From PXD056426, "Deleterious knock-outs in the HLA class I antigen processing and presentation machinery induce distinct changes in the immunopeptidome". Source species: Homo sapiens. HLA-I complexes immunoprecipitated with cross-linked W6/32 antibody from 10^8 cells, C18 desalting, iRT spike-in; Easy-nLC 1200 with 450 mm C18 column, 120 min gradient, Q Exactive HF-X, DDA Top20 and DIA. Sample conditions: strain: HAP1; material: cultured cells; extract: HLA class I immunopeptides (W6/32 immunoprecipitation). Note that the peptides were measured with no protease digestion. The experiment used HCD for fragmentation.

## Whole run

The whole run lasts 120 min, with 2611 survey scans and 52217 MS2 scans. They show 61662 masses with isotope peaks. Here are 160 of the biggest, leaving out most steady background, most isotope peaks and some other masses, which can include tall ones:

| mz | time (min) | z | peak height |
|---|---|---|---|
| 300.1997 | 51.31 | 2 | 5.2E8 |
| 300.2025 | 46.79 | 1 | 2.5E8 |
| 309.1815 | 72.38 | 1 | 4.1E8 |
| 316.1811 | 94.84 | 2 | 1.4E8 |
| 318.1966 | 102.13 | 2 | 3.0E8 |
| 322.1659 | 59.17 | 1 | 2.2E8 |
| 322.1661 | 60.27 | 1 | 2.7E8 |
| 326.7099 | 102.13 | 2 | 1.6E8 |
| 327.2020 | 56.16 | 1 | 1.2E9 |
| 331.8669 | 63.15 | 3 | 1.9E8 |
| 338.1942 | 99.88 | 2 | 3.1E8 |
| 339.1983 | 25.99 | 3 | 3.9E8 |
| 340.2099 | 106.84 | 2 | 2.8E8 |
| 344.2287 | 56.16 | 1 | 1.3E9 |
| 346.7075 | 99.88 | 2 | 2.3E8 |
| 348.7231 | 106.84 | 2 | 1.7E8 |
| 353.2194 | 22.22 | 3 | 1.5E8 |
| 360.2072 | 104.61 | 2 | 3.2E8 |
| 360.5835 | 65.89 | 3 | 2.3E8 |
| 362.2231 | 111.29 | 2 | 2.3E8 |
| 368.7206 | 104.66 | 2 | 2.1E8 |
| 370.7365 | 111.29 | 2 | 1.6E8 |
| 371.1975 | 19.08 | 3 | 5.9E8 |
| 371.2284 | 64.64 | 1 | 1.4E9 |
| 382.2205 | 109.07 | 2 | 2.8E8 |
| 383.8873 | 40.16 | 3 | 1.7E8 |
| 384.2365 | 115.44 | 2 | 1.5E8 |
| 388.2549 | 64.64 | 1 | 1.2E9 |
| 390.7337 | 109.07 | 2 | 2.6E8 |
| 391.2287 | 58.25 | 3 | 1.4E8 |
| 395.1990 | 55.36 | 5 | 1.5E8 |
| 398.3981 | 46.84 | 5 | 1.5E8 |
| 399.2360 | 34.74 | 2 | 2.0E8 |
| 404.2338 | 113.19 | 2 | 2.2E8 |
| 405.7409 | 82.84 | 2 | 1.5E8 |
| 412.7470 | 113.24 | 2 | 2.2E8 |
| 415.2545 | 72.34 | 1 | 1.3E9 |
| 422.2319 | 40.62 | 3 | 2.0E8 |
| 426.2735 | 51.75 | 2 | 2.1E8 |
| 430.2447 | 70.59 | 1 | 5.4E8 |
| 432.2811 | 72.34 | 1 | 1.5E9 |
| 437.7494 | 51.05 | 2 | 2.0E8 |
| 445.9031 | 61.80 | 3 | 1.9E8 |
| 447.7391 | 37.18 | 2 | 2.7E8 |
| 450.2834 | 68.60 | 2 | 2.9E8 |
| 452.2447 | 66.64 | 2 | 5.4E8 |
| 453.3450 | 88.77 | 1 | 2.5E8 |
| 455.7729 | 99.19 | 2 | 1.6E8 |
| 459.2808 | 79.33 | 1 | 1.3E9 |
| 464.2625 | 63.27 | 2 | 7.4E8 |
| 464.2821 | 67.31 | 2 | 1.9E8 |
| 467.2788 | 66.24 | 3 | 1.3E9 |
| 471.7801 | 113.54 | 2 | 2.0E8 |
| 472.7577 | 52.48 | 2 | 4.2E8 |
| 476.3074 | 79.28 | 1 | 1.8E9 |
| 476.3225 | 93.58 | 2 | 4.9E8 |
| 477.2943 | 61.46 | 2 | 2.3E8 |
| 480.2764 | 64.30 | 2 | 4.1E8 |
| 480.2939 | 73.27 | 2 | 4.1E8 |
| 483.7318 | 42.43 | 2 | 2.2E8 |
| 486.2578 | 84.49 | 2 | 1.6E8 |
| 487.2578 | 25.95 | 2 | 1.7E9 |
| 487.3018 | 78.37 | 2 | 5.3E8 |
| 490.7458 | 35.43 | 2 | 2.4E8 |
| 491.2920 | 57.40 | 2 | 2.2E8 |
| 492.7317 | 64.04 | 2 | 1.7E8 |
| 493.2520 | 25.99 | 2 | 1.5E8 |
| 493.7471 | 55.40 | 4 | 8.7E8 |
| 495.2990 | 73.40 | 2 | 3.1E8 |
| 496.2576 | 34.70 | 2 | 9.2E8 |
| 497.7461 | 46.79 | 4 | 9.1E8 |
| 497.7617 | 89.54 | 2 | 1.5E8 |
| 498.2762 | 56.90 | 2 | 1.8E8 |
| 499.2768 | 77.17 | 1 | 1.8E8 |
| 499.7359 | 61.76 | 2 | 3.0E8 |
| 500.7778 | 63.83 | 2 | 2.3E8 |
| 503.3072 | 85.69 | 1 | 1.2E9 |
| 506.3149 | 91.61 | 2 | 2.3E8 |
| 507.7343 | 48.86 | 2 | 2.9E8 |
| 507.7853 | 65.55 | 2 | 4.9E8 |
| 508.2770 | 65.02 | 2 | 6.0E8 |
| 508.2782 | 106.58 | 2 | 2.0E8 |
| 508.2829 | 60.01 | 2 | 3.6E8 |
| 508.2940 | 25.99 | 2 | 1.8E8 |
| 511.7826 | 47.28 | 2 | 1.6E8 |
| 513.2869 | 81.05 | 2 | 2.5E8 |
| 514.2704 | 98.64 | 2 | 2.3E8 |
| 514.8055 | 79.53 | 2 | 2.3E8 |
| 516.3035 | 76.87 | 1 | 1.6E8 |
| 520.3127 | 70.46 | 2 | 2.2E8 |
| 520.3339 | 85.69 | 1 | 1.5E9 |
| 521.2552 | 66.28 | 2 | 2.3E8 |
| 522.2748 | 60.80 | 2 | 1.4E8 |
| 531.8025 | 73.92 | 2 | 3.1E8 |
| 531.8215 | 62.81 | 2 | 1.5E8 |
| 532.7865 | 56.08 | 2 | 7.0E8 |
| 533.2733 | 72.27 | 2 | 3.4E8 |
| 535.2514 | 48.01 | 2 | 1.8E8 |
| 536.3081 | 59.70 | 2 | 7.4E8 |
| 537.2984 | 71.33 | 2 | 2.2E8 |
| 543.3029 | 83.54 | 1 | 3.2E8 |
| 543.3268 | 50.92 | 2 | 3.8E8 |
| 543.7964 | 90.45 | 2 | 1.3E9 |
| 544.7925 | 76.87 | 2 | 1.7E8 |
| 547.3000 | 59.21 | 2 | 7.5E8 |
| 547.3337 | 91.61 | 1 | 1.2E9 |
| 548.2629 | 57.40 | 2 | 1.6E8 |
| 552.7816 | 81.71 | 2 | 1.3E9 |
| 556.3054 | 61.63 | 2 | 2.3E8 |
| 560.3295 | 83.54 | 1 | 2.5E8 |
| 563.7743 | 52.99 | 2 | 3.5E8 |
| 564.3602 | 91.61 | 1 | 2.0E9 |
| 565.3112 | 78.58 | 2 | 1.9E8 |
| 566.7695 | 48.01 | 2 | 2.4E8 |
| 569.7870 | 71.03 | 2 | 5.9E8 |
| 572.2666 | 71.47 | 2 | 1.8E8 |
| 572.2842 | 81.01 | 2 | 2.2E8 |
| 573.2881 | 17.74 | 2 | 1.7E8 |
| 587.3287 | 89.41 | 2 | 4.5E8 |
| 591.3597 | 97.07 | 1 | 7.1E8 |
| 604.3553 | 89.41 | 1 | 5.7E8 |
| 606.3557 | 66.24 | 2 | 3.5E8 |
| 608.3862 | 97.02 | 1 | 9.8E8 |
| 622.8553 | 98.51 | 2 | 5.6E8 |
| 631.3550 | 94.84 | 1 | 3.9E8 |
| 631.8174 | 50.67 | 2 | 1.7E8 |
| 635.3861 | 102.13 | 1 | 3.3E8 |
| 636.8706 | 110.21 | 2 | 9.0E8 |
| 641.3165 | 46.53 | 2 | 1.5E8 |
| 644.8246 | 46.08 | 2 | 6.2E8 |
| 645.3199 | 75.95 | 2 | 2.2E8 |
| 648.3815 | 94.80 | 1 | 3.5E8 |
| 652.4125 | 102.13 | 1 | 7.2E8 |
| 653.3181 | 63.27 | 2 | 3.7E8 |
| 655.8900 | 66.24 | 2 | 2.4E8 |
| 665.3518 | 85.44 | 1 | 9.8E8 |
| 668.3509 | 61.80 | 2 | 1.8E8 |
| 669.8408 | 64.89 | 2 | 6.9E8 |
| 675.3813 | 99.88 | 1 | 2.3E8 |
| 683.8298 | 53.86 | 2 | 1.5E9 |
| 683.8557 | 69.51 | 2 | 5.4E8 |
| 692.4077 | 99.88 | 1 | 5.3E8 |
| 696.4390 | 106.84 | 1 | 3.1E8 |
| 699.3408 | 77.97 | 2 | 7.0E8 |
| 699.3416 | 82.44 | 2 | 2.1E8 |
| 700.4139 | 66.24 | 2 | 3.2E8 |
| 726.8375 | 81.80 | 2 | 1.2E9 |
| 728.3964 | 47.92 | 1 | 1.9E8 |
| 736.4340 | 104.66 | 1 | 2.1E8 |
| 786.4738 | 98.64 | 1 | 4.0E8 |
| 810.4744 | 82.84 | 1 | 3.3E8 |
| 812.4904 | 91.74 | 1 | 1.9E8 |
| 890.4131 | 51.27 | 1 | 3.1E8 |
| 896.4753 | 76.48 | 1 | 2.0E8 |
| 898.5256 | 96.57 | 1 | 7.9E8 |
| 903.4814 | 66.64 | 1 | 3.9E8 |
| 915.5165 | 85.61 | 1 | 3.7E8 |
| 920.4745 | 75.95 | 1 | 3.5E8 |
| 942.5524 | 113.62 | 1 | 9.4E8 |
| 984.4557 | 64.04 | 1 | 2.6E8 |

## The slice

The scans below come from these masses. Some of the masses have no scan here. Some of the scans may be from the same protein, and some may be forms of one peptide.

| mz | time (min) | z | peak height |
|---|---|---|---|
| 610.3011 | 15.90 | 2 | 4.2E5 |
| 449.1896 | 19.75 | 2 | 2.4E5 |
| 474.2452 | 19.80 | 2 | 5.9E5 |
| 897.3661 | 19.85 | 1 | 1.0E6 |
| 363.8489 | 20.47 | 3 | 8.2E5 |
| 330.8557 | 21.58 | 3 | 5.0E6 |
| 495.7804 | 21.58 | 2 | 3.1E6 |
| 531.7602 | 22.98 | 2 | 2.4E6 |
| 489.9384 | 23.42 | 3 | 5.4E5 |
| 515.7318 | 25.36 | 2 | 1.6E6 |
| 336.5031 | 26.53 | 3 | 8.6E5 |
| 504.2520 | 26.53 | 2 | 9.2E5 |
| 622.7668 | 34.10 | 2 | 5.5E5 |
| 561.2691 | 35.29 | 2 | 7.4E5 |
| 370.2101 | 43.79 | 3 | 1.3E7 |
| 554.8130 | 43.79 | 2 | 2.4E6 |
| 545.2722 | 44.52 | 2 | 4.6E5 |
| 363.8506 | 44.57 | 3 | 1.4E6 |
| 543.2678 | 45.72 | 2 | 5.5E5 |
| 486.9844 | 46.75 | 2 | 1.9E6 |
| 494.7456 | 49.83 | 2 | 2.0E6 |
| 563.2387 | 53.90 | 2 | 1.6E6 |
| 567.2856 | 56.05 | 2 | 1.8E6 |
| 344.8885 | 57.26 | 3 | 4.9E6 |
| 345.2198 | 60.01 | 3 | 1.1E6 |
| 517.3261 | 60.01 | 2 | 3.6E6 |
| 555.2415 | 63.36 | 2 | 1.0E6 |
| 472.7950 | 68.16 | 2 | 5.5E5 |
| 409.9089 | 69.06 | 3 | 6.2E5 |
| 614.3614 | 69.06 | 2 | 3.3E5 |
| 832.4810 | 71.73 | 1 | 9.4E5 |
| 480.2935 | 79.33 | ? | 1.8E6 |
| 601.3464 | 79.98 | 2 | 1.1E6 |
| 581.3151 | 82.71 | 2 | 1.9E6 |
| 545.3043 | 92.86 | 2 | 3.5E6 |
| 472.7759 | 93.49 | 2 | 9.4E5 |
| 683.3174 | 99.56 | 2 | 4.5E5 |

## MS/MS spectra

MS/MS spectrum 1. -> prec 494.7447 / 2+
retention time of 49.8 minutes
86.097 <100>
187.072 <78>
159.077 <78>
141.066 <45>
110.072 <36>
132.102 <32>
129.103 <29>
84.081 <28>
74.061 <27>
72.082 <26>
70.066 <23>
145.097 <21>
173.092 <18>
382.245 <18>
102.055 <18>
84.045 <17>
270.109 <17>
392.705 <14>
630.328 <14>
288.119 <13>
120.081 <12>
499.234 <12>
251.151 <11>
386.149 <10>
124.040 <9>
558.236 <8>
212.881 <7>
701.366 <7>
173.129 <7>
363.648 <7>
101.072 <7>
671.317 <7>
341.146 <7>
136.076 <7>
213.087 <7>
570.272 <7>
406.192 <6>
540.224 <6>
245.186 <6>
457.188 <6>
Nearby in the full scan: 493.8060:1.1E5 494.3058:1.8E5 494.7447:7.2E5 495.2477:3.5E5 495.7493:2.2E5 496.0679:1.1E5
Fragment annotation:
- y1, 132.102
- y2, 245.186
- y3, 382.245
- y5, 630.328
- y6, 701.366
- b2, 187.072
- b3, 288.119
- y7-H2O²⁺, 392.705
- b3-H2O, 270.109
- b4-H2O, 341.146
- b7-H2O²⁺, 363.648
- a2, 159.077
- int TA-CO, 145.097
- int TA, 173.092
- int HI, 251.151
- int TM[Oxidation]H, 386.149
- int ATM[Oxidation]H, 457.188
- int TM[Oxidation]HI, 499.234
- imm T, 74.061
- imm E-H2O, 84.045
- imm L/I, 86.097
- imm E, 102.055
- imm H, 110.072
Sequence: GETATM[Oxidation]HIL (confidence 99%)
Source protein: Integrator complex subunit 1 (INTS1, Q8N201)

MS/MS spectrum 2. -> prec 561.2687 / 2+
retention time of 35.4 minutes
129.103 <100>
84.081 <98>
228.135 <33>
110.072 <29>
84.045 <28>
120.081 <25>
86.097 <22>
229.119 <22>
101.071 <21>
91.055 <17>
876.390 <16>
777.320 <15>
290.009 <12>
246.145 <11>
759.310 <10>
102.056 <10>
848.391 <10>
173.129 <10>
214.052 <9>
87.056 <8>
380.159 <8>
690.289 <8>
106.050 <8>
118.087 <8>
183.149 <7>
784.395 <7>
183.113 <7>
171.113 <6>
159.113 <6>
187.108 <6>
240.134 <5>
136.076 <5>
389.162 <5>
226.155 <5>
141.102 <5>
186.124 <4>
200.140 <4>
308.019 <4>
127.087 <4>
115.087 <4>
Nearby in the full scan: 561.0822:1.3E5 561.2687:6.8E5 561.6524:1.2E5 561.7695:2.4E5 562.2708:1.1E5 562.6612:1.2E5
Fragment annotation:
- y1, 118.087
- y2, 246.145
- b5, 690.289
- b6, 777.320
- b6²⁺, 389.162
- b7, 876.390
- y2-H2O, 228.135
- y2-NH3, 229.119
- b6-H2O, 759.310
- b6-H2O²⁺, 380.159
- a7, 848.391
- imm E-H2O, 84.045
- imm Q, 101.071
- imm E, 102.056
Sequence: REM[Oxidation]QESVQV (confidence 90%)
Source protein: Axin-1 (AXIN1, O15169)

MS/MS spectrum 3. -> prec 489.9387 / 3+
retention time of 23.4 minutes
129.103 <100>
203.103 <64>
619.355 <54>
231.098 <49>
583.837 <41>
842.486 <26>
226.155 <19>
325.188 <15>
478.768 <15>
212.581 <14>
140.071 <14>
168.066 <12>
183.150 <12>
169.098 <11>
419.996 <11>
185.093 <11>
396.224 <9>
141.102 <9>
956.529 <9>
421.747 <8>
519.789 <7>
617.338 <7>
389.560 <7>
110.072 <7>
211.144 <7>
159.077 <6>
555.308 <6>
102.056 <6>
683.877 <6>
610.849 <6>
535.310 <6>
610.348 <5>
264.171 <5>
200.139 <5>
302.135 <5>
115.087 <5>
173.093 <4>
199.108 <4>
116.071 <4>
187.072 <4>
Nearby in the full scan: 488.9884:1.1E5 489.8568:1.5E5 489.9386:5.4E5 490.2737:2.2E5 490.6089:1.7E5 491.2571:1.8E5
Fragment annotation:
- y5, 617.338
- y7, 842.486
- y7²⁺, 421.747
- y8, 956.529
- y8²⁺, 478.768
- y9²⁺, 535.310
- y10²⁺, 583.837
- y10³⁺, 389.560
- y11²⁺, 619.355
- y12²⁺, 683.877
- b2, 231.098
- b3, 302.135
- y1-H2O, 129.103
- y11-H2O²⁺, 610.348
- a2, 203.103
- int AP-CO, 141.102
- int AP, 169.098
- int PL-CO, 183.150
- int KA, 200.139
- int PL, 211.144
- int PK, 226.155
- int PLN, 325.188
- int APLN, 396.224
- imm E, 102.056
- y11-H2O²⁺ 13C, 610.849
Sequence: TEAPLNPKANREK (confidence 99%)
Source protein: Actin, cytoplasmic 2 (ACTG1, P63261) (or a close relative)

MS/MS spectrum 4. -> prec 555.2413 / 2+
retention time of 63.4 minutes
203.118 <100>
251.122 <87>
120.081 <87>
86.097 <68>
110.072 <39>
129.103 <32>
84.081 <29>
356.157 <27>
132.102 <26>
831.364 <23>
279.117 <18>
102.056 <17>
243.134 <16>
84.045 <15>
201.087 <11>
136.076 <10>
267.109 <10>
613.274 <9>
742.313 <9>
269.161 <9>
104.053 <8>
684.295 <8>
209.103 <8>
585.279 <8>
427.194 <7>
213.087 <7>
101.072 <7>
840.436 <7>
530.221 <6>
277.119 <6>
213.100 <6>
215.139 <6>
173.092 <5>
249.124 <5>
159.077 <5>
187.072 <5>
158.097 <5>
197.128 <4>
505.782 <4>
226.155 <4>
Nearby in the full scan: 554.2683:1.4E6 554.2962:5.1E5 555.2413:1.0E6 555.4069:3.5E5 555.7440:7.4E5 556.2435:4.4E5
Fragment annotation:
- y3, 356.157
- y4, 427.194
- y6, 684.295
- y7, 831.364
- b2, 279.117
- y2-H2O, 201.087
- a2, 251.122
- int AH, 209.103
- int FE-CO, 249.124
- int HE, 267.109
- int FE, 277.119
- imm E-H2O, 84.045
- imm Q, 101.072
- imm E, 102.056
- imm M, 104.053
- imm H, 110.072
- imm F, 120.081
Sequence: FMFEQAHEA (confidence 98%)
Source protein: Unconventional myosin-X (MYO10, Q9HD67)

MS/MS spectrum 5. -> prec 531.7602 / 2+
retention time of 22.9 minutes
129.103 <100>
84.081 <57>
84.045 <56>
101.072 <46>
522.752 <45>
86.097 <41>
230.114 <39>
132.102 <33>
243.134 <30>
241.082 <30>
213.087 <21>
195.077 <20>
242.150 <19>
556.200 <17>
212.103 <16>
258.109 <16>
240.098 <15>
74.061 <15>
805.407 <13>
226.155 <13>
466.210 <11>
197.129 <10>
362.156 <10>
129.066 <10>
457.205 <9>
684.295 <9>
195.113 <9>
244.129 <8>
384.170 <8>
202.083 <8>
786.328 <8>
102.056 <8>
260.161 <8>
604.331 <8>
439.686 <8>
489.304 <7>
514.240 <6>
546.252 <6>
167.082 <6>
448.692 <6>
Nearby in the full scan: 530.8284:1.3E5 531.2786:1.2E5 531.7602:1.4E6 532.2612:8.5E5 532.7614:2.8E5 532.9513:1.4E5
Fragment annotation:
- y1, 132.102
- y2, 260.161
- y4, 489.304
- y5, 604.331
- y7, 805.407
- b2, 258.109
- b8²⁺, 466.210
- y2-H2O, 242.150
- y2-NH3, 243.134
- b2-H2O, 240.098
- b2-NH3, 241.082
- b5-H2O, 556.200
- b6-H2O, 684.295
- b7-NH3, 786.328
- b8-H2O²⁺, 457.205
- a1, 101.072
- a2, 230.114
- parent-H2O²⁺, 522.752
- int SN, 202.083
- int DK, 244.129
- imm T, 74.061
- imm E-H2O, 84.045
- imm K-NH3, 84.081
- imm L/I, 86.097
- imm E, 102.056
Sequence: QESNDKTQL (confidence 99%)
Source protein: Anaphase-promoting complex subunit 1 (ANAPC1, Q9H1A4)

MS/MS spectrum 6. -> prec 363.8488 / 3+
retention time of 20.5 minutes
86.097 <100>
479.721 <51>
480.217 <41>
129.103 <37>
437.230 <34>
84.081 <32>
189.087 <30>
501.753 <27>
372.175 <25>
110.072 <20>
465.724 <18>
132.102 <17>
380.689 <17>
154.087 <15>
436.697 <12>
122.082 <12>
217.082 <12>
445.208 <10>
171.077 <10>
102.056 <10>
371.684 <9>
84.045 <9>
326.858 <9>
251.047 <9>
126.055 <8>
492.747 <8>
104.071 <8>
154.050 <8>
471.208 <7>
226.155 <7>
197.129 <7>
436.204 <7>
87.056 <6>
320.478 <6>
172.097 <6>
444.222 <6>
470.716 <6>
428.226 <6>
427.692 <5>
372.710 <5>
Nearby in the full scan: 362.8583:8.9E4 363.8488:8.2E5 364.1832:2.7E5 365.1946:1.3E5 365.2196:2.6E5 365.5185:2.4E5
Fragment annotation:
- y1, 132.102
- y6²⁺, 372.710
- y7²⁺, 437.230
- y8²⁺, 501.753
- b2, 217.082
- b8²⁺, 479.721
- y7-H2O²⁺, 428.226
- y8-H2O²⁺, 492.747
- b8-H2O²⁺, 470.716
- b8-NH3²⁺, 471.208
- a2, 189.087
- imm E-H2O, 84.045
- imm L/I, 86.097
- imm N, 87.056
- imm E, 102.056
Sequence: SEERDRANL (confidence 99%)
Source protein: Cingulin-like protein 1 (CGNL1, Q0VF96)

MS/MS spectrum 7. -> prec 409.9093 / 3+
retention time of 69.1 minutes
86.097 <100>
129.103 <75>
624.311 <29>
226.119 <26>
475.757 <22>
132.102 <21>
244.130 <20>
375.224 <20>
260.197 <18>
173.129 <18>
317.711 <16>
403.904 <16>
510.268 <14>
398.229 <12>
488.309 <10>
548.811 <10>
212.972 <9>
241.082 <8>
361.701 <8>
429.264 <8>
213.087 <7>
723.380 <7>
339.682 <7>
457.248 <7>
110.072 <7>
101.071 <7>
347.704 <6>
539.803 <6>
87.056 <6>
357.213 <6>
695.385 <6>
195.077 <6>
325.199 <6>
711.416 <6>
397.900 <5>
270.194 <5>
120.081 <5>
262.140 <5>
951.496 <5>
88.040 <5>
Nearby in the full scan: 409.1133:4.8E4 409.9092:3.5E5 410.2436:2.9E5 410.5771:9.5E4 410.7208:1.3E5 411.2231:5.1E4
Fragment annotation:
- y1, 132.102
- y2, 260.197
- y3, 375.224
- y4, 488.309
- y7²⁺, 429.264
- b9²⁺, 548.811
- y3-H2O, 357.213
- b2-NH3, 241.082
- b4-NH3, 510.268
- b5-NH3, 624.311
- b6-NH3, 723.380
- b6-H2O²⁺, 361.701
- b8-NH3, 951.496
- b8-H2O²⁺, 475.757
- b9-H2O²⁺, 539.803
- a1, 101.071
- parent-H2O³⁺, 403.904
- int DK, 244.130
- int LR, 270.194
- imm L/I, 86.097
- imm N, 87.056
- imm D, 88.040
Sequence: QELRNVIDKL (confidence 99%)
Source protein: Calcium homeostasis endoplasmic reticulum protein (CHERP, Q8IWX8)

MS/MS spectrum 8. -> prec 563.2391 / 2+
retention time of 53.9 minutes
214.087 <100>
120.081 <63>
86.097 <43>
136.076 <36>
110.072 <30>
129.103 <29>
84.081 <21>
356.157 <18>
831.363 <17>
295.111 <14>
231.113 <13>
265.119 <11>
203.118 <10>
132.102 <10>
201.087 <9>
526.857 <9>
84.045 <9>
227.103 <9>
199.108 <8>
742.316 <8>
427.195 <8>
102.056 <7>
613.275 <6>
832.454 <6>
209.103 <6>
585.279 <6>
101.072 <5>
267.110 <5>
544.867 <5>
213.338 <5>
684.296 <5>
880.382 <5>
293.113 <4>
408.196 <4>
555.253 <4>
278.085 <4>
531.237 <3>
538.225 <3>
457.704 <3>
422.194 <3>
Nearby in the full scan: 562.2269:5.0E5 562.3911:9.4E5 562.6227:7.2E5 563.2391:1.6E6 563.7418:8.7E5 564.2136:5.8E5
Against scan 4, the neutral mass is about 16.00 Da heavier. Recurring here: that scan's y3, y4, y6 and y7. Moved by the same mass: that scan's b2 to 295.111.
Fragment annotation:
- y3, 356.157
- y4, 427.195
- y5, 555.253
- y6, 684.296
- y7, 831.363
- b2, 295.111
- y2-H2O, 201.087
- y5-NH3, 538.225
- b2-CH4SO, 231.113
- parent-CH4SO²⁺, 531.237
- imm E-H2O, 84.045
- imm Q, 101.072
- imm E, 102.056
- imm H, 110.072
- imm F, 120.081
Sequence: FM[Oxidation]FEQAHEA (confidence 99%)
Source protein: Unconventional myosin-X (MYO10, Q9HD67)

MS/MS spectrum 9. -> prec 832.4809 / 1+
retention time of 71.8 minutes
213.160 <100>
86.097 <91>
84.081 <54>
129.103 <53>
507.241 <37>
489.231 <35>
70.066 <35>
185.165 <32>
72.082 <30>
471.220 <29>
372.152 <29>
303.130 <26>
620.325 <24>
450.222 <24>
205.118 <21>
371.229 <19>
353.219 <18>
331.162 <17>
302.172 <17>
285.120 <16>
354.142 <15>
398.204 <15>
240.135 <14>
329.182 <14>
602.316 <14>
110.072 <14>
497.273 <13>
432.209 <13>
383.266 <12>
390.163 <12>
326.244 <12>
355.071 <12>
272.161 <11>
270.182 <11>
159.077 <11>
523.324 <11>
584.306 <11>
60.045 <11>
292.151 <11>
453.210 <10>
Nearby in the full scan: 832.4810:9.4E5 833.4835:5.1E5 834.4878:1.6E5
Fragment annotation:
- y2, 205.118
- y3, 292.151
- y5, 450.222
- y6, 507.241
- y7, 620.325
- b2, 213.160
- b3, 326.244
- b4, 383.266
- y4-H2O, 331.162
- y5-H2O, 432.209
- y6-H2O, 489.231
- y7-H2O, 602.316
- b6-H2O, 523.324
- a2, 185.165
- int GT, 159.077
- int IGT, 272.161
- int GTGS, 303.130
- int IGTG, 329.182
- imm S, 60.045
- imm V, 72.082
- imm L/I, 86.097
Sequence: VLIGTGSSV (confidence 99%)
Source protein: Tetratricopeptide repeat protein 38 (TTC38, Q5R3I4)

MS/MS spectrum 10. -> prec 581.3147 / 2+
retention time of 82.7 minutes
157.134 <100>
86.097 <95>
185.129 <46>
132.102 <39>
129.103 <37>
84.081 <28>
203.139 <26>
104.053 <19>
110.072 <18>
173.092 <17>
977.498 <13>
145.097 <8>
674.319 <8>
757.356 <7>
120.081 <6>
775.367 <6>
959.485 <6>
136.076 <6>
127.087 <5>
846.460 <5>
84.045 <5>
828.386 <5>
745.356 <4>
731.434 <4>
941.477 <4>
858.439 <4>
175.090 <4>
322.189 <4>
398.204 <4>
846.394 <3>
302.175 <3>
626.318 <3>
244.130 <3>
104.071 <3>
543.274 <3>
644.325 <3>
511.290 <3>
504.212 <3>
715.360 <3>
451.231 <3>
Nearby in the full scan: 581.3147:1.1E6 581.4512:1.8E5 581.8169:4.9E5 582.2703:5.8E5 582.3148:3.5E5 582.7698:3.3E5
Fragment annotation:
- y1, 132.102
- y2, 203.139
- y7, 731.434
- y8, 846.460
- y9, 977.498
- b2, 185.129
- b7, 745.356
- b8, 858.439
- b9, 959.485
- b9-H2O, 941.477
- a2, 157.134
- int TA-CO, 145.097
- int TA, 173.092
- int DK, 244.130
- int MDKE, 504.212
- imm E-H2O, 84.045
- imm K-NH3, 84.081
- imm L/I, 86.097
- imm M, 104.053
Sequence: ALMDKEGLTAL (confidence 99%)
Source protein: Protein TANC2 (TANC2, Q9HCD6)

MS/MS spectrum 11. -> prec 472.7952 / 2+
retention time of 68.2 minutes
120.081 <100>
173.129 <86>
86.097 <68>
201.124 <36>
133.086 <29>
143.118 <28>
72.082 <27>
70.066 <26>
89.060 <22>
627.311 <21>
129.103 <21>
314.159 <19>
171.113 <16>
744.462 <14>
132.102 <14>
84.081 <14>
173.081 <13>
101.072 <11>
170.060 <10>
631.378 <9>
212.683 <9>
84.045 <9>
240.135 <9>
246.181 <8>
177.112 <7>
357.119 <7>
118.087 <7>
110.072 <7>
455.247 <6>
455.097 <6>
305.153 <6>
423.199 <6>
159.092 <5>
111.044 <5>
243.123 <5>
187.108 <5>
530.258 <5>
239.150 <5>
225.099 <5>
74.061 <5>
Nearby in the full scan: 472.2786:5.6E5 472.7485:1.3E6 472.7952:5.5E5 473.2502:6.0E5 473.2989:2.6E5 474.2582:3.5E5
Fragment annotation:
- y1, 118.087
- y2, 246.181
- y6, 631.378
- y7, 744.462
- b2, 201.124
- a1, 74.061
- a2, 173.129
- imm V, 72.082
- imm Q-NH3, 84.045
- imm K-NH3, 84.081
- imm L/I, 86.097
- imm Q, 101.072
Sequence: TVLGSLQKV (confidence 95%)
Source protein: Beta/gamma crystallin domain-containing protein 2 (CRYBG2, Q8N1P7)

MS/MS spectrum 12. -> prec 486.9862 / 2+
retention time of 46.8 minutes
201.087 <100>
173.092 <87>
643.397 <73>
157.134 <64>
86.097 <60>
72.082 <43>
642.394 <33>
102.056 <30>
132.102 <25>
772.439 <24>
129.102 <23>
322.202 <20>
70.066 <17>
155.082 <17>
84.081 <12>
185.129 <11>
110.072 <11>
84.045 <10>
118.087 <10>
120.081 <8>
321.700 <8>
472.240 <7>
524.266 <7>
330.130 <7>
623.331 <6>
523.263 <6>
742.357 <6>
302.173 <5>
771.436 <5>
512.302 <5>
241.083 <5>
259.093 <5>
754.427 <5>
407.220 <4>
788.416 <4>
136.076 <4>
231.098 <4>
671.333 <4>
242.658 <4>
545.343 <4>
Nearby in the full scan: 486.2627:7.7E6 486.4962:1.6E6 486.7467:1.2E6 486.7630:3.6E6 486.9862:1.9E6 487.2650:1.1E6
Fragment annotation: -
Sequence: no confident match

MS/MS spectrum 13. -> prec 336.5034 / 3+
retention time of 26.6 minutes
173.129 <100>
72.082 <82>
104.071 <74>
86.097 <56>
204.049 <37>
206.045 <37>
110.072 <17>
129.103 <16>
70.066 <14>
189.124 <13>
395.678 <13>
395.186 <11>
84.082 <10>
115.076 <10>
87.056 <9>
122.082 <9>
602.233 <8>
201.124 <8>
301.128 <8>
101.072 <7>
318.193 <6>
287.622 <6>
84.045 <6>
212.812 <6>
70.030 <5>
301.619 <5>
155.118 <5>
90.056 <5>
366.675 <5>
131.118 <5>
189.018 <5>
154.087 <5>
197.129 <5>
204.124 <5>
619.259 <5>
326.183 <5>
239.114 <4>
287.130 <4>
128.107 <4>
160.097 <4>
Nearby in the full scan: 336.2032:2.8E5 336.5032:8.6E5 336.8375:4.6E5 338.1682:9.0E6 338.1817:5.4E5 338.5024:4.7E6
Fragment annotation:
- y1, 90.056
- y2, 189.124
- y3, 326.183
- b2, 201.124
- y7-H2O²⁺, 395.186
- y7-NH3²⁺, 395.678
- a2, 173.129
- int HT, 239.114
- imm V, 72.082
- imm Q-NH3, 84.045
- imm L/I, 86.097
- imm Q, 101.072
- imm H, 110.072
Sequence: SLQDHTHVA (confidence 95%)
Source protein: Probable E3 ubiquitin-protein ligase HERC1 (HERC1, Q15751)

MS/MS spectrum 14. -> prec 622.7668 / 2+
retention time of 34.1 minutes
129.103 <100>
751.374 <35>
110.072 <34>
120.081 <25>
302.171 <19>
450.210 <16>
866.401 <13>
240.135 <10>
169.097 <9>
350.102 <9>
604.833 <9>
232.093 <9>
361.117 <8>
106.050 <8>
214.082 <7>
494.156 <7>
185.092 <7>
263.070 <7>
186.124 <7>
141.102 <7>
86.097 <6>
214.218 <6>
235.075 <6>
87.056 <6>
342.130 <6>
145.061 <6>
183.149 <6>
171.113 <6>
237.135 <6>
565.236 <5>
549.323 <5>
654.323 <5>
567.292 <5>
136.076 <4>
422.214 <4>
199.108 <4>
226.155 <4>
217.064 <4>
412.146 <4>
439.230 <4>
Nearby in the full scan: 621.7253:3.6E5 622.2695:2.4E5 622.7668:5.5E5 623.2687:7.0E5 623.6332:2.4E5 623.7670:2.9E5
Fragment annotation:
- y3, 302.171
- y4, 439.230
- y6, 567.292
- y7, 654.323
- y8, 751.374
- y9, 866.401
- b2, 145.061
- b3, 232.093
- b5, 494.156
- b3-H2O, 214.082
- b4-H2O, 361.117
- int SM[Oxidation]D, 350.102
- int PSGAH, 450.210
- imm H, 110.072
Sequence: SGSM[Oxidation]DPSGAHPSV (confidence 99%)
Source protein: KH domain-containing, RNA-binding, signal transduction-associated protein 1 (KHDRBS1, Q07666)

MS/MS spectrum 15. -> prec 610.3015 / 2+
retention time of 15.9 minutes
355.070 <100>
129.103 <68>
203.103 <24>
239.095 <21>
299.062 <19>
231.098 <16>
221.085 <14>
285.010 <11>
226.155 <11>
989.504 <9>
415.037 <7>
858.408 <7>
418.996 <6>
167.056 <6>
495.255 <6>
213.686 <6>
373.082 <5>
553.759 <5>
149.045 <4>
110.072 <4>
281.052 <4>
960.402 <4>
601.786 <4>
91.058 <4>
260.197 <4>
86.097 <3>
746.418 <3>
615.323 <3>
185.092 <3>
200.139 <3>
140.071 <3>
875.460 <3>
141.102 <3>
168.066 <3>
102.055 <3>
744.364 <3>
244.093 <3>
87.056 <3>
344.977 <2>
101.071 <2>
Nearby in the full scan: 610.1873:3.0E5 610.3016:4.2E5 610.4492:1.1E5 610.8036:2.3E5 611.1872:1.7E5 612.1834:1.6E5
Fragment annotation:
- y2, 260.197
- y6, 746.418
- y7, 875.460
- y8, 989.504
- y8²⁺, 495.255
- b2, 231.098
- b8, 960.402
- a2, 203.103
- parent-NH3²⁺, 601.786
- imm L/I, 86.097
- imm N, 87.056
- imm E, 102.055
Sequence: TENEERNSKL (confidence 90%)
Source protein: Mitochondrial nucleoid-associated protein 1 (MTNAP1, Q9BSJ5)

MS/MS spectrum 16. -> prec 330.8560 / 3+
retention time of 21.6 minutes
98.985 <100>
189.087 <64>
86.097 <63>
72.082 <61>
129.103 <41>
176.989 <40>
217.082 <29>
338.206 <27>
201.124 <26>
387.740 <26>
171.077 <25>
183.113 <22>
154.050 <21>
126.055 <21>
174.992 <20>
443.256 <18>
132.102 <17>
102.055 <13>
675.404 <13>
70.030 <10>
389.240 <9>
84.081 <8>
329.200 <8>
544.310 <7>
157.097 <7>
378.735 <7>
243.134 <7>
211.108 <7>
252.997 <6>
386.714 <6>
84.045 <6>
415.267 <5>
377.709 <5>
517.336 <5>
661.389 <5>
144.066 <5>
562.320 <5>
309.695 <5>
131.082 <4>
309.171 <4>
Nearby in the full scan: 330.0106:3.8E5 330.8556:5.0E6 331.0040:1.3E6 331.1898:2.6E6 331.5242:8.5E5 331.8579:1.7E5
Fragment annotation:
- y1, 132.102
- y3, 389.240
- y4, 517.336
- y5²⁺, 309.695
- y6, 675.404
- y6²⁺, 338.206
- y7²⁺, 387.740
- b2, 217.082
- y2-H2O, 243.134
- y6-H2O²⁺, 329.200
- y7-H2O²⁺, 378.735
- y8-H2O²⁺, 443.256
- a2, 189.087
- int VG-CO, 129.103
- int VG, 157.097
- int GTKK, 415.267
- imm V, 72.082
- imm E-H2O, 84.045
- imm K-NH3, 84.081
- imm L/I, 86.097
- imm E, 102.055
Sequence: SEVGTKKEL (confidence 99%)
Source protein: Zinc finger protein 251 (ZNF251, Q9BRH9)

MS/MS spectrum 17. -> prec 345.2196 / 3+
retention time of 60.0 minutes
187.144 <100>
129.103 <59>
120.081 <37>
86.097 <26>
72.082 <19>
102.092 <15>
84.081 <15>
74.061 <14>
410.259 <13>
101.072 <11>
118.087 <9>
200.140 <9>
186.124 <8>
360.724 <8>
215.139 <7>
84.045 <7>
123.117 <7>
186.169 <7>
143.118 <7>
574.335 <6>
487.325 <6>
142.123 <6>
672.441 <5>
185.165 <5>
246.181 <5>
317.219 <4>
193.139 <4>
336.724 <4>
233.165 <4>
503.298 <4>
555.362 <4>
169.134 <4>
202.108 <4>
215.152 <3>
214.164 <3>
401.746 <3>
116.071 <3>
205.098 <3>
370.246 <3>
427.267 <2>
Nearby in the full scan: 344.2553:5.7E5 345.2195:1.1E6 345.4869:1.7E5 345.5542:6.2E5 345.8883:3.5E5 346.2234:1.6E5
Fragment annotation:
- y1, 118.087
- y2, 246.181
- y3, 317.219
- y5, 487.325
- y7, 672.441
- y7²⁺, 336.724
- y8²⁺, 410.259
- b2, 215.139
- y8-NH3²⁺, 401.746
- a1, 74.061
- a2, 187.144
- int GK, 186.124
- int AK, 200.140
- int FG, 205.098
- int KGIA, 370.246
- imm V, 72.082
- imm K-NH3, 84.081
- imm L/I, 86.097
- imm F, 120.081
Sequence: TIFGKGIAKV (confidence 99%)
Source protein: Potassium channel subfamily K member 2 (KCNK2, O95069)

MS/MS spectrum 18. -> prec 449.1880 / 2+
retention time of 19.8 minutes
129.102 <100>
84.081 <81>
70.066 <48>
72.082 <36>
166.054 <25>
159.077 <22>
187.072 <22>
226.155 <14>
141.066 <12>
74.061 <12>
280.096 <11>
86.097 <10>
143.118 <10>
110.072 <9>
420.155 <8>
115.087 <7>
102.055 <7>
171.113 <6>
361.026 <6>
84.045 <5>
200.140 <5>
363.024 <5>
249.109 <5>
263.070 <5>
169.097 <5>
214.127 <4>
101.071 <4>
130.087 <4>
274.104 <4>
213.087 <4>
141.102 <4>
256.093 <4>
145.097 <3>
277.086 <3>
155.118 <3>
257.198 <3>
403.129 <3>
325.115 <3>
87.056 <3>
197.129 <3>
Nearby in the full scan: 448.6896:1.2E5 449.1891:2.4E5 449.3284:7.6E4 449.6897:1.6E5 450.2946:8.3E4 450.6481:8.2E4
Fragment annotation:
- y1, 166.054
- y2, 280.096
- b2, 187.072
- b3, 274.104
- y2-NH3, 263.070
- y4-H2O, 420.155
- b3-H2O, 256.093
- a2, 159.077
- imm V, 72.082
- imm T, 74.061
- imm E-H2O, 84.045
- imm N, 87.056
- imm E, 102.055
Sequence: GESSVGTNM[Oxidation] (confidence 98%)
Source protein: RRP15-like protein (RRP15, Q9Y3B9)

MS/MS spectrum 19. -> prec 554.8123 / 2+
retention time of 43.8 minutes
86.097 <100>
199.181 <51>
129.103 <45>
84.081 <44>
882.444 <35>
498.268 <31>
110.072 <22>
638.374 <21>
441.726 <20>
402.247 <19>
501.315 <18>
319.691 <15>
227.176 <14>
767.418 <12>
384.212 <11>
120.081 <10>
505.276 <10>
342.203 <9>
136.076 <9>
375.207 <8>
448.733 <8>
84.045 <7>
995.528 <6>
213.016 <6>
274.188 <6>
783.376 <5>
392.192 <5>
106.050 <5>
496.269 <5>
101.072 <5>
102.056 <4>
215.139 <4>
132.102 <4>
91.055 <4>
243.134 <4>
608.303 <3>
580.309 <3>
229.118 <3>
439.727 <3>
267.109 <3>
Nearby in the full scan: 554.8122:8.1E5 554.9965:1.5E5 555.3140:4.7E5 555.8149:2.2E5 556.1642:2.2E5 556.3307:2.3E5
Fragment annotation:
- y2, 274.188
- y3, 402.247
- y4, 501.315
- y5, 638.374
- y5²⁺, 319.691
- y6, 767.418
- y6²⁺, 384.212
- y7, 882.444
- y7²⁺, 441.726
- y8, 995.528
- y8²⁺, 498.268
- b2, 227.176
- b3, 342.203
- b5, 608.303
- b8²⁺, 496.269
- y6-H2O²⁺, 375.207
- a2, 199.181
- a5, 580.309
- int LD, 229.118
- int EH, 267.109
- imm E-H2O, 84.045
- imm L/I, 86.097
- imm Q, 101.072
- imm E, 102.056
- imm H, 110.072
Sequence: ILDEHVQRV (confidence 99%)
Source protein: Axin-1 (AXIN1, O15169)

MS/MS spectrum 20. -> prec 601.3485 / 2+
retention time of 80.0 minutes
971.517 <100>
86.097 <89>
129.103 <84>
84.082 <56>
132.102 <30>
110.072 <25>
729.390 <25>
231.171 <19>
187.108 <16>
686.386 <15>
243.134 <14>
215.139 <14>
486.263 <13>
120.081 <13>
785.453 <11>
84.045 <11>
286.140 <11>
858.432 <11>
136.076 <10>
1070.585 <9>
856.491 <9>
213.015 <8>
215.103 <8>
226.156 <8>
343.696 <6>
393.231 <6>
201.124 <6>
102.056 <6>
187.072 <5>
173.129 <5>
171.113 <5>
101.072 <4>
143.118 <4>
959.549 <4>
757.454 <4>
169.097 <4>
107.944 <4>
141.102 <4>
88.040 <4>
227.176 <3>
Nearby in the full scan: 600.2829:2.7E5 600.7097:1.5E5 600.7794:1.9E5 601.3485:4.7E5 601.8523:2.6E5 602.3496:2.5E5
Fragment annotation:
- y1, 132.102
- y2, 231.171
- y9, 959.549
- b2, 243.134
- b4, 486.263
- b6, 686.386
- b6²⁺, 343.696
- b7, 785.453
- b7²⁺, 393.231
- b8, 856.491
- b9, 971.517
- b10, 1070.585
- a2, 215.139
- a7, 757.454
- int VA-CO, 143.118
- int VA, 171.113
- int TV-CO, 173.129
- int AD, 187.072
- int DV-CO, 187.108
- int TV, 201.124
- int DV, 215.103
- int VAD, 286.140
- imm E-H2O, 84.045
- imm L/I, 86.097
- imm D, 88.040
- imm E, 102.056
Sequence: IESRTVVADVL (confidence 99%)
Source protein: Unconventional myosin-X (MYO10, Q9HD67)

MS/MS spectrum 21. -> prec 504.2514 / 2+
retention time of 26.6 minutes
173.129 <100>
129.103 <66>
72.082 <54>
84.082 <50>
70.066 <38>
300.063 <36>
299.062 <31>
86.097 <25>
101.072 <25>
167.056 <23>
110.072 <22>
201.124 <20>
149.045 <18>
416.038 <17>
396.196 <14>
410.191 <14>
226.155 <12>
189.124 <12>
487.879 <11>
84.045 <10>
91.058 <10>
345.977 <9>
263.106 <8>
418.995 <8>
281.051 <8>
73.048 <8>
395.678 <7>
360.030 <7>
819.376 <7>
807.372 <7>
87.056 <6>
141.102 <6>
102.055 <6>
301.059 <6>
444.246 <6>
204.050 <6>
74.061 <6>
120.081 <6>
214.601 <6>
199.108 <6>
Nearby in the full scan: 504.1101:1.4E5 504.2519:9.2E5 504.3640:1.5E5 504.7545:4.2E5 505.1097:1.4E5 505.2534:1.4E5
Fragment annotation:
- y2, 189.124
- y7, 807.372
- b2, 201.124
- b7, 819.376
- b7²⁺, 410.191
- y7-NH3²⁺, 395.678
- a2, 173.129
- imm V, 72.082
- imm T, 74.061
- imm Q-NH3, 84.045
- imm L/I, 86.097
- imm Q, 101.072
- imm H, 110.072
Sequence: SLQDHTHVA (confidence 65%)
Source protein: Probable E3 ubiquitin-protein ligase HERC1 (HERC1, Q15751), if the peptide is right

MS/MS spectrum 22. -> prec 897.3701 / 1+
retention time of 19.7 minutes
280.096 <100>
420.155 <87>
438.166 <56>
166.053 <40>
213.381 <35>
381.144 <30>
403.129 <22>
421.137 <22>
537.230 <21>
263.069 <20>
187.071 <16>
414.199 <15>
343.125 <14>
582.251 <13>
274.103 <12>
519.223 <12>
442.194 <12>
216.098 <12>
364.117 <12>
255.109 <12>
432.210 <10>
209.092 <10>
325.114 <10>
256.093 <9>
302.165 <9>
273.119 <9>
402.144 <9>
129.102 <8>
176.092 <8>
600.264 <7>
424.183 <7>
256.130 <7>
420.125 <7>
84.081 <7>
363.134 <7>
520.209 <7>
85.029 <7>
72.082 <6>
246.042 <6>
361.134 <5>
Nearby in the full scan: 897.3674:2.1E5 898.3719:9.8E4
The same neutral mass as scan 18, at another charge and at about the same time. The peaks in common include scan 18's b2, b3, y1 and y2.
Fragment annotation:
- y1, 166.053
- y2, 280.096
- y3, 381.144
- y4, 438.166
- y5, 537.230
- b2, 187.071
- b3, 274.103
- b4, 361.134
- y2-CH4SO, 216.098
- y3-H2O, 363.134
- y4-H2O, 420.155
- y4-NH3, 421.137
- y5-H2O, 519.223
- y5-NH3, 520.209
- b4-H2O, 343.125
- b5-H2O, 442.194
- b7-H2O, 600.264
- int GTN-H2O, 255.109
- int GTN, 273.119
- imm V, 72.082
Sequence: GESSVGTNM[Oxidation] (confidence 99%)
Source protein: RRP15-like protein (RRP15, Q9Y3B9)

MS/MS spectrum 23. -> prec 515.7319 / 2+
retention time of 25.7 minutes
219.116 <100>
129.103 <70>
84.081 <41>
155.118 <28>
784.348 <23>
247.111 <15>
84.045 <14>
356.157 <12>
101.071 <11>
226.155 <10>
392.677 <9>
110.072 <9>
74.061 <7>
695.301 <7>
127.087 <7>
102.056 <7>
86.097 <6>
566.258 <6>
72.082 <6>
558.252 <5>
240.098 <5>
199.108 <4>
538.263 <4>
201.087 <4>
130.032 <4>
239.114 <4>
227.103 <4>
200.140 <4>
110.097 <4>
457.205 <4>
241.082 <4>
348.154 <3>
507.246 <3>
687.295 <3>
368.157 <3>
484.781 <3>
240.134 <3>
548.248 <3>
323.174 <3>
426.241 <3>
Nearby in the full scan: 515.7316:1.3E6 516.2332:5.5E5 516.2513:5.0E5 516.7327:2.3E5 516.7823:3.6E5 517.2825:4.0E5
Fragment annotation:
- y3, 356.157
- y4, 457.205
- y5, 558.252
- y6, 687.295
- y7, 784.348
- y7²⁺, 392.677
- b2, 247.111
- y2-H2O, 201.087
- a2, 219.116
- int PE-CO, 199.108
- int PE, 227.103
- int TH, 239.114
- int THE, 368.157
- int PETTH, 566.258
- int PETTHE, 695.301
- imm V, 72.082
- imm T, 74.061
- imm E-H2O, 84.045
- imm E, 102.056
- imm H, 110.072
Sequence: M[Oxidation]VPETTHEA (confidence 99%)
Source protein: RING-type E3 ubiquitin-protein ligase PPIL2 (PPIL2, Q13356)

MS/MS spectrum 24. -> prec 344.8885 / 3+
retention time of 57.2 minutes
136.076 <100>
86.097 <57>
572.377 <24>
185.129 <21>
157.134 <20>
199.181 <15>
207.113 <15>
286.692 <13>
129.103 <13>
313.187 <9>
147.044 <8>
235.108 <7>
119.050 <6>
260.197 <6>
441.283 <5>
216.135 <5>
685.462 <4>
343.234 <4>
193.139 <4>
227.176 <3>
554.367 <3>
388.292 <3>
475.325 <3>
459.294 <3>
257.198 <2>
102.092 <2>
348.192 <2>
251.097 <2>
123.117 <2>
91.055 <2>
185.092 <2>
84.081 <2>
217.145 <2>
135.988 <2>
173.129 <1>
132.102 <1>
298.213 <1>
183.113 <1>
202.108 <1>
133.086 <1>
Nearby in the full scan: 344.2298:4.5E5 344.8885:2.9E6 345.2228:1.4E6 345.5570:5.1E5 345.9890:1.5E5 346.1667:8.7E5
Fragment annotation:
- y4, 459.294
- y5, 572.377
- y5²⁺, 286.692
- y6, 685.462
- y6²⁺, 343.234
- b3, 348.192
- y1-H2O, 129.103
- y4-H2O, 441.283
- int LA-CO, 157.134
- int LA, 185.129
- int LL-CO, 199.181
- int LL, 227.176
- int LAL, 298.213
- int LQA, 313.187
- imm K-NH3, 84.081
- imm L/I, 86.097
- imm Y, 136.076
Sequence: YLALLLQAK (confidence 75%) / LAYLGAKVVV (confidence 10%)
Source protein: Metaxin-1 (MTX1, Q13505), if the peptide is right

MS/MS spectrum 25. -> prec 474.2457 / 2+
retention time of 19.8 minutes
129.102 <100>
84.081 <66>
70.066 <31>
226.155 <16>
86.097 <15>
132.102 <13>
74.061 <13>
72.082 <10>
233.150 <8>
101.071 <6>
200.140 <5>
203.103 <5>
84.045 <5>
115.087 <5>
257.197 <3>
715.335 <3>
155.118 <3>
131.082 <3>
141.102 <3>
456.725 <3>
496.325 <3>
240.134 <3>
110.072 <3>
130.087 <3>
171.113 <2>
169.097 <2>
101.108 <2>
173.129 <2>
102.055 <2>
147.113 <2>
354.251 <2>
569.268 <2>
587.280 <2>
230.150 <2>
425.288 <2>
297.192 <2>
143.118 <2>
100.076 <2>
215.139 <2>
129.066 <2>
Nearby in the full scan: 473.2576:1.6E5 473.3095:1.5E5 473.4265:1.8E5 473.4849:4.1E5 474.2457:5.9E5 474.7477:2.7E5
Fragment annotation:
- y1, 132.102
- y2, 233.150
- b6, 587.280
- b7, 715.335
- y2-H2O, 215.139
- b2-H2O, 240.134
- b6-H2O, 569.268
- a1, 101.108
- a2, 230.150
- imm T, 74.061
- imm E-H2O, 84.045
- imm K-NH3, 84.081
- imm L/I, 86.097
- imm Q, 101.071
- imm E, 102.055
Sequence: KEGQGSQTL (confidence 90%)
Source protein: Proton-coupled zinc antiporter SLC30A9, mitochondrial (SLC30A9, Q6PML9)

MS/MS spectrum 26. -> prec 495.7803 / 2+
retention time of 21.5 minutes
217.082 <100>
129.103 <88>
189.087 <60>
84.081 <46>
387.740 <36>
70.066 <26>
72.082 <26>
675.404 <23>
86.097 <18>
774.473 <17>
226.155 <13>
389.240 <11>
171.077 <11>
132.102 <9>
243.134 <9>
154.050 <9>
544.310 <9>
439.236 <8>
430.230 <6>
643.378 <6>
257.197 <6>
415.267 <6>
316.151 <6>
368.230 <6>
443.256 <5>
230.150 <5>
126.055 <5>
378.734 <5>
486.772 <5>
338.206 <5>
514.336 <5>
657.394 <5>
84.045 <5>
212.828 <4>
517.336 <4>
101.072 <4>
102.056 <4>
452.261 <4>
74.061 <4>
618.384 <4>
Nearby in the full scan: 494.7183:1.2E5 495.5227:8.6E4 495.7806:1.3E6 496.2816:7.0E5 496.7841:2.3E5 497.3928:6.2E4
Same neutral mass as scan 16, at another charge and at about the same time. The peaks in common include that scan's b2, y1, y3, y4, y6, y6²⁺ and y7²⁺.
Fragment annotation:
- y1, 132.102
- y3, 389.240
- y4, 517.336
- y5, 618.384
- y6, 675.404
- y6²⁺, 338.206
- y7, 774.473
- y7²⁺, 387.740
- y8²⁺, 452.261
- b2, 217.082
- b3, 316.151
- b8²⁺, 430.230
- y2-H2O, 243.134
- y6-H2O, 657.394
- y7-H2O²⁺, 378.734
- y8-H2O²⁺, 443.256
- a2, 189.087
- parent-H2O²⁺, 486.772
- int TK, 230.150
- int KK, 257.197
- int GTKK, 415.267
- imm V, 72.082
- imm T, 74.061
- imm E-H2O, 84.045
- imm K-NH3, 84.081
- imm L/I, 86.097
- imm E, 102.056
Sequence: SEVGTKKEL (confidence 99%)
Source protein: Zinc finger protein 251 (ZNF251, Q9BRH9)

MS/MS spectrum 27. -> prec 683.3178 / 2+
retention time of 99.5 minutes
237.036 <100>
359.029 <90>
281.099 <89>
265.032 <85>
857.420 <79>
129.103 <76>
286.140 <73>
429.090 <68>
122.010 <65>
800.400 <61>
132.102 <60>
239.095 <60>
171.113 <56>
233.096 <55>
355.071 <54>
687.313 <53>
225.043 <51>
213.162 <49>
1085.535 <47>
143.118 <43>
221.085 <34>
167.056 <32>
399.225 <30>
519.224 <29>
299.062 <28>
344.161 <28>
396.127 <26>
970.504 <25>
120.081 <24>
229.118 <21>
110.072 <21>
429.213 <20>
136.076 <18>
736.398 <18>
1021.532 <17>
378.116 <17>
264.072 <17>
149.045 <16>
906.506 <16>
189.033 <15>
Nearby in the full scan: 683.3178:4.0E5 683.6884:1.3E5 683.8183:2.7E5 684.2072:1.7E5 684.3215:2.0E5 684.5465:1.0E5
Fragment annotation: -
Sequence: unassigned

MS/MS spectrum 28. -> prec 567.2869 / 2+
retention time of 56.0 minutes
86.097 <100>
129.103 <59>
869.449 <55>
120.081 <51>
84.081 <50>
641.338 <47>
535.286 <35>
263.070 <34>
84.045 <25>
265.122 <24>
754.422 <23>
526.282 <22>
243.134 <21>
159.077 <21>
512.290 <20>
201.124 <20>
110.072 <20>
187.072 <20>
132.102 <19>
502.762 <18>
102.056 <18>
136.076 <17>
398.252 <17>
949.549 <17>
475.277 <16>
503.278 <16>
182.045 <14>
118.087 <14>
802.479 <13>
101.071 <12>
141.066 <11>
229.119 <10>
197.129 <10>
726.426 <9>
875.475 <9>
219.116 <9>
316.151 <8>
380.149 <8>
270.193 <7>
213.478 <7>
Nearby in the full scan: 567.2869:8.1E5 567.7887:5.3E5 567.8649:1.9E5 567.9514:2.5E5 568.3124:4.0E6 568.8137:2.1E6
Fragment annotation:
- y1, 118.087
- y2, 265.122
- y3, 380.149
- b2, 270.193
- b3, 398.252
- b4, 512.290
- b5, 641.338
- b6, 754.422
- b7, 869.449
- y2-CH4SO, 201.124
- y3-CH4SO, 316.151
- a6, 726.426
- parent-CH4SO²⁺, 535.286
- imm E-H2O, 84.045
- imm L/I, 86.097
- imm Q, 101.071
- imm E, 102.056
Sequence: RLQNELDM[Oxidation]V (confidence 99%)
Source protein: DNA ligase 3 (LIG3, P49916)

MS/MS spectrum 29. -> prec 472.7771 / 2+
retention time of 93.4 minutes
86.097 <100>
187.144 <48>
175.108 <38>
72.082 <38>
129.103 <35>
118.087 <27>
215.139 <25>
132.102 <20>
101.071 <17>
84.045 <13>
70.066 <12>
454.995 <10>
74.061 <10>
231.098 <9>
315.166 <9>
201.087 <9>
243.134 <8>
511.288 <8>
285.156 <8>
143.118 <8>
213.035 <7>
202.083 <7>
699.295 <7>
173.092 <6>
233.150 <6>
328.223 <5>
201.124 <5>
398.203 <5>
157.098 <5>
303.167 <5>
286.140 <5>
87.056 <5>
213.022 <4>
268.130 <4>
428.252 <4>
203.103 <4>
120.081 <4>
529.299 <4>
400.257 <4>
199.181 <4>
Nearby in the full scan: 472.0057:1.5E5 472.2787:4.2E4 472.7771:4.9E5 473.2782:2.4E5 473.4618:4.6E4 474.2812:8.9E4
Fragment annotation:
- y1, 118.087
- y2, 175.108
- y3, 303.167
- b2, 215.139
- b3, 328.223
- b5, 529.299
- y2-H2O, 157.098
- y3-H2O, 285.156
- y3-NH3, 286.140
- b5-H2O, 511.288
- a1, 74.061
- a2, 187.144
- int LS, 201.124
- int SN, 202.083
- int LSN, 315.166
- int LLSN, 428.252
- imm V, 72.082
- imm Q-NH3, 84.045
- imm L/I, 86.097
- imm N, 87.056
- imm Q, 101.071
Sequence: TLLSNIQGV (confidence 75%) / TIINSLQGV (confidence 20%)
Source protein: Perilipin-2 (PLIN2, Q99541), if the peptide is right

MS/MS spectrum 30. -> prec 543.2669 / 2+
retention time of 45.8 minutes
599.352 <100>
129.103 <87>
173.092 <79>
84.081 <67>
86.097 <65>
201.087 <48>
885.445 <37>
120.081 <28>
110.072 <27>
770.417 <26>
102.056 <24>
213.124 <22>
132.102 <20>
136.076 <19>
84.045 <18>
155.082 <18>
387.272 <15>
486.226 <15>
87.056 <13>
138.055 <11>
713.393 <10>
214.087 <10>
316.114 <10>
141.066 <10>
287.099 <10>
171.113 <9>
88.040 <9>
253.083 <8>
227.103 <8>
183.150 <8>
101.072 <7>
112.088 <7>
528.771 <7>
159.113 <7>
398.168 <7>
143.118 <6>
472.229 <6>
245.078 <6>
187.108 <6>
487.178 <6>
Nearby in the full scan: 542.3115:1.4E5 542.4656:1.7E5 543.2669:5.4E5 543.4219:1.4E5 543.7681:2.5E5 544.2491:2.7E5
Fragment annotation:
- y1, 132.102
- y3, 387.272
- y5, 599.352
- y6, 713.393
- y7, 770.417
- y8, 885.445
- b2, 201.087
- b3, 316.114
- b5, 487.178
- a2, 173.092
- int ED, 245.078
- int DGN, 287.099
- imm E-H2O, 84.045
- imm L/I, 86.097
- imm N, 87.056
- imm D, 88.040
- imm E, 102.056
- imm R-NH3, 112.088
Sequence: AEDGNPDRVL (confidence 99%)
Source protein: Tetratricopeptide repeat protein 38 (TTC38, Q5R3I4)

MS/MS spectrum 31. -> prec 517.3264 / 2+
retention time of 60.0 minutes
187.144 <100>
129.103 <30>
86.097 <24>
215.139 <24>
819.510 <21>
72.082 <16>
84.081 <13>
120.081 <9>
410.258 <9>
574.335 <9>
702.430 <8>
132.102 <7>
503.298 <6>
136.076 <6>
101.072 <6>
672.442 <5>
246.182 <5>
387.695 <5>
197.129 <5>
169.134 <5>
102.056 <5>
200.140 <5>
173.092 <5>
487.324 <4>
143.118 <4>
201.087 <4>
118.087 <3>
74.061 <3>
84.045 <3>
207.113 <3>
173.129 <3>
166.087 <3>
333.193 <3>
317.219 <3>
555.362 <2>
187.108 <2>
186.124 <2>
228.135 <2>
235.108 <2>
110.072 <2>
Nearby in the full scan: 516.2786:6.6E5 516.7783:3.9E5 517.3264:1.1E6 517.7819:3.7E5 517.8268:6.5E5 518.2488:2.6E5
The same neutral mass as scan 17, at another charge and at about the same time. Recurring here: scan 17's b2, y1, y2, y3, y5, y7 and y8²⁺.
Fragment annotation:
- y1, 118.087
- y2, 246.182
- y3, 317.219
- y5, 487.324
- y7, 672.442
- y8, 819.510
- y8²⁺, 410.258
- b2, 215.139
- b2-H2O, 197.129
- a1, 74.061
- a2, 187.144
- int GK, 186.124
- int AK, 200.140
- int FGK, 333.193
- imm V, 72.082
- imm K-NH3, 84.081
- imm L/I, 86.097
- imm F, 120.081
Sequence: TIFGKGIAKV (confidence 99%)
Source protein: Potassium channel subfamily K member 2 (KCNK2, O95069)

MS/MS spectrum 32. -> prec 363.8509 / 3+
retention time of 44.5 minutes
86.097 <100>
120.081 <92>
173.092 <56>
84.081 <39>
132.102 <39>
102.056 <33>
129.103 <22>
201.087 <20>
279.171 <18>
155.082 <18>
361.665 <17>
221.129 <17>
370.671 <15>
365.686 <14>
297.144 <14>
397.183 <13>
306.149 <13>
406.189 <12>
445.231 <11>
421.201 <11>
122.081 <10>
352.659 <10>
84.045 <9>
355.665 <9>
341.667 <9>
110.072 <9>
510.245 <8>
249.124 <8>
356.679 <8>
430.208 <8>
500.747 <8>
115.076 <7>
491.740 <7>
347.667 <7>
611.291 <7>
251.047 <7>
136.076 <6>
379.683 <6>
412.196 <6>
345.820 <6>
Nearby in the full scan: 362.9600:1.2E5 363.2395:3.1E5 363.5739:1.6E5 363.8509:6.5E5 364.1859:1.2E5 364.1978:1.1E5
Fragment annotation:
- y1, 132.102
- y2, 279.171
- y7²⁺, 445.231
- b2, 201.087
- b6²⁺, 355.665
- b7²⁺, 406.189
- y8-H2O²⁺, 500.747
- b7-H2O²⁺, 397.183
- a2, 173.092
- int TF-CO, 221.129
- int TF, 249.124
- int TDRH, 510.245
- imm E-H2O, 84.045
- imm L/I, 86.097
- imm E, 102.056
- imm H, 110.072
- imm F, 120.081
Sequence: AETDRHTFL (confidence 99%)
Source protein: E3 ubiquitin-protein ligase TRIM62 (TRIM62, Q9BVG3)

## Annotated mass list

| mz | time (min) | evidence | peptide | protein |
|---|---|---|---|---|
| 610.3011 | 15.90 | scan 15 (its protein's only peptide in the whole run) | TENEERNSKL | MTNAP1 (rests on one peptide) |
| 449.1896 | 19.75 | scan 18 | GESSVGTNM[Oxidation] | RRP15 |
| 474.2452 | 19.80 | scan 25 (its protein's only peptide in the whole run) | KEGQGSQTL | SLC30A9 (rests on one peptide) |
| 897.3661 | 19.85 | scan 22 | GESSVGTNM[Oxidation] | RRP15 |
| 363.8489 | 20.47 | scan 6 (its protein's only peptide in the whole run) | SEERDRANL | CGNL1 (rests on one peptide) |
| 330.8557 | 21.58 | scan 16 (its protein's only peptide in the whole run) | SEVGTKKEL | ZNF251 (rests on one peptide) |
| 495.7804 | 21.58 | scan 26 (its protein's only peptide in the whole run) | SEVGTKKEL | ZNF251 (rests on one peptide) |
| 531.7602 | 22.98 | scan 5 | QESNDKTQL | ANAPC1 |
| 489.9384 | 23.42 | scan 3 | TEAPLNPKANREK | ACTG1 (or a close relative) |
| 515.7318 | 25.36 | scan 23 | M[Oxidation]VPETTHEA | PPIL2 |
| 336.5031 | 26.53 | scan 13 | SLQDHTHVA | HERC1 |
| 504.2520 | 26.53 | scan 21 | SLQDHTHVA (uncertain) | HERC1, if the peptide is right |
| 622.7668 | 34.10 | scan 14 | SGSM[Oxidation]DPSGAHPSV | KHDRBS1 |
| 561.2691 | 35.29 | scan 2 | REM[Oxidation]QESVQV | AXIN1 |
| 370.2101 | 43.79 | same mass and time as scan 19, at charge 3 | ILDEHVQRV | AXIN1 |
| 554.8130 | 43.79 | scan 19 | ILDEHVQRV | AXIN1 |
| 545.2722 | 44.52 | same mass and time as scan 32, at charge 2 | AETDRHTFL | TRIM62 |
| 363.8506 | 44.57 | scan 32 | AETDRHTFL | TRIM62 |
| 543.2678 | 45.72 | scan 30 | AEDGNPDRVL | TTC38 |
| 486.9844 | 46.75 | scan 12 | not assigned | - |
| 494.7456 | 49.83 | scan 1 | GETATM[Oxidation]HIL | INTS1 |
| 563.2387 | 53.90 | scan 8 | FM[Oxidation]FEQAHEA | MYO10 |
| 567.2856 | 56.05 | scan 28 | RLQNELDM[Oxidation]V | LIG3 |
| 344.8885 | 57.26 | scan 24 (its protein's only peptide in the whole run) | YLALLLQAK (uncertain) | MTX1, if the peptide is right (rests on one peptide) |
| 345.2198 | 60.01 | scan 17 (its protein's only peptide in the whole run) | TIFGKGIAKV | KCNK2 (rests on one peptide) |
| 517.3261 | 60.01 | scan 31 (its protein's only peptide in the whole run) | TIFGKGIAKV | KCNK2 (rests on one peptide) |
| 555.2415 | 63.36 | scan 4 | FMFEQAHEA | MYO10 |
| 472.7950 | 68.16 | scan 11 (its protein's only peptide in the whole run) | TVLGSLQKV | CRYBG2 (rests on one peptide) |
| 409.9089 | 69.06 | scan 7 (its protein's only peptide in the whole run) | QELRNVIDKL | CHERP (rests on one peptide) |
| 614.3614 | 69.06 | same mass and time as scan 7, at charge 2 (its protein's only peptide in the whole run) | QELRNVIDKL | CHERP (rests on one peptide) |
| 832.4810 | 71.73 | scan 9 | VLIGTGSSV | TTC38 |
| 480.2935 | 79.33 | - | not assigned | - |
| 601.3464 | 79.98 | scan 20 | IESRTVVADVL | MYO10 |
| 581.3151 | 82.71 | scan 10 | ALMDKEGLTAL | TANC2 |
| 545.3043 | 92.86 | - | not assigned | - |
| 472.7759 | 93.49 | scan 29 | TLLSNIQGV (uncertain) | PLIN2, if the peptide is right |
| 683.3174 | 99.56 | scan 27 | not assigned | - |

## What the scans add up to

- Scans 2 and 19: 2 peptides of Axin-1 (AXIN1, O15169). These scans cover residues 354-362 and 470-478 of its 862 residues.
- Scans 4, 8 and 20: 2 peptides of Unconventional myosin-X (MYO10, Q9HD67). These scans cover residues 1755-1765 and 1806-1814 of its 2058 residues.
- Scans 9 and 30: 2 peptides of Tetratricopeptide repeat protein 38 (TTC38, Q5R3I4). These scans cover residues 75-83 and 386-395 of its 469 residues.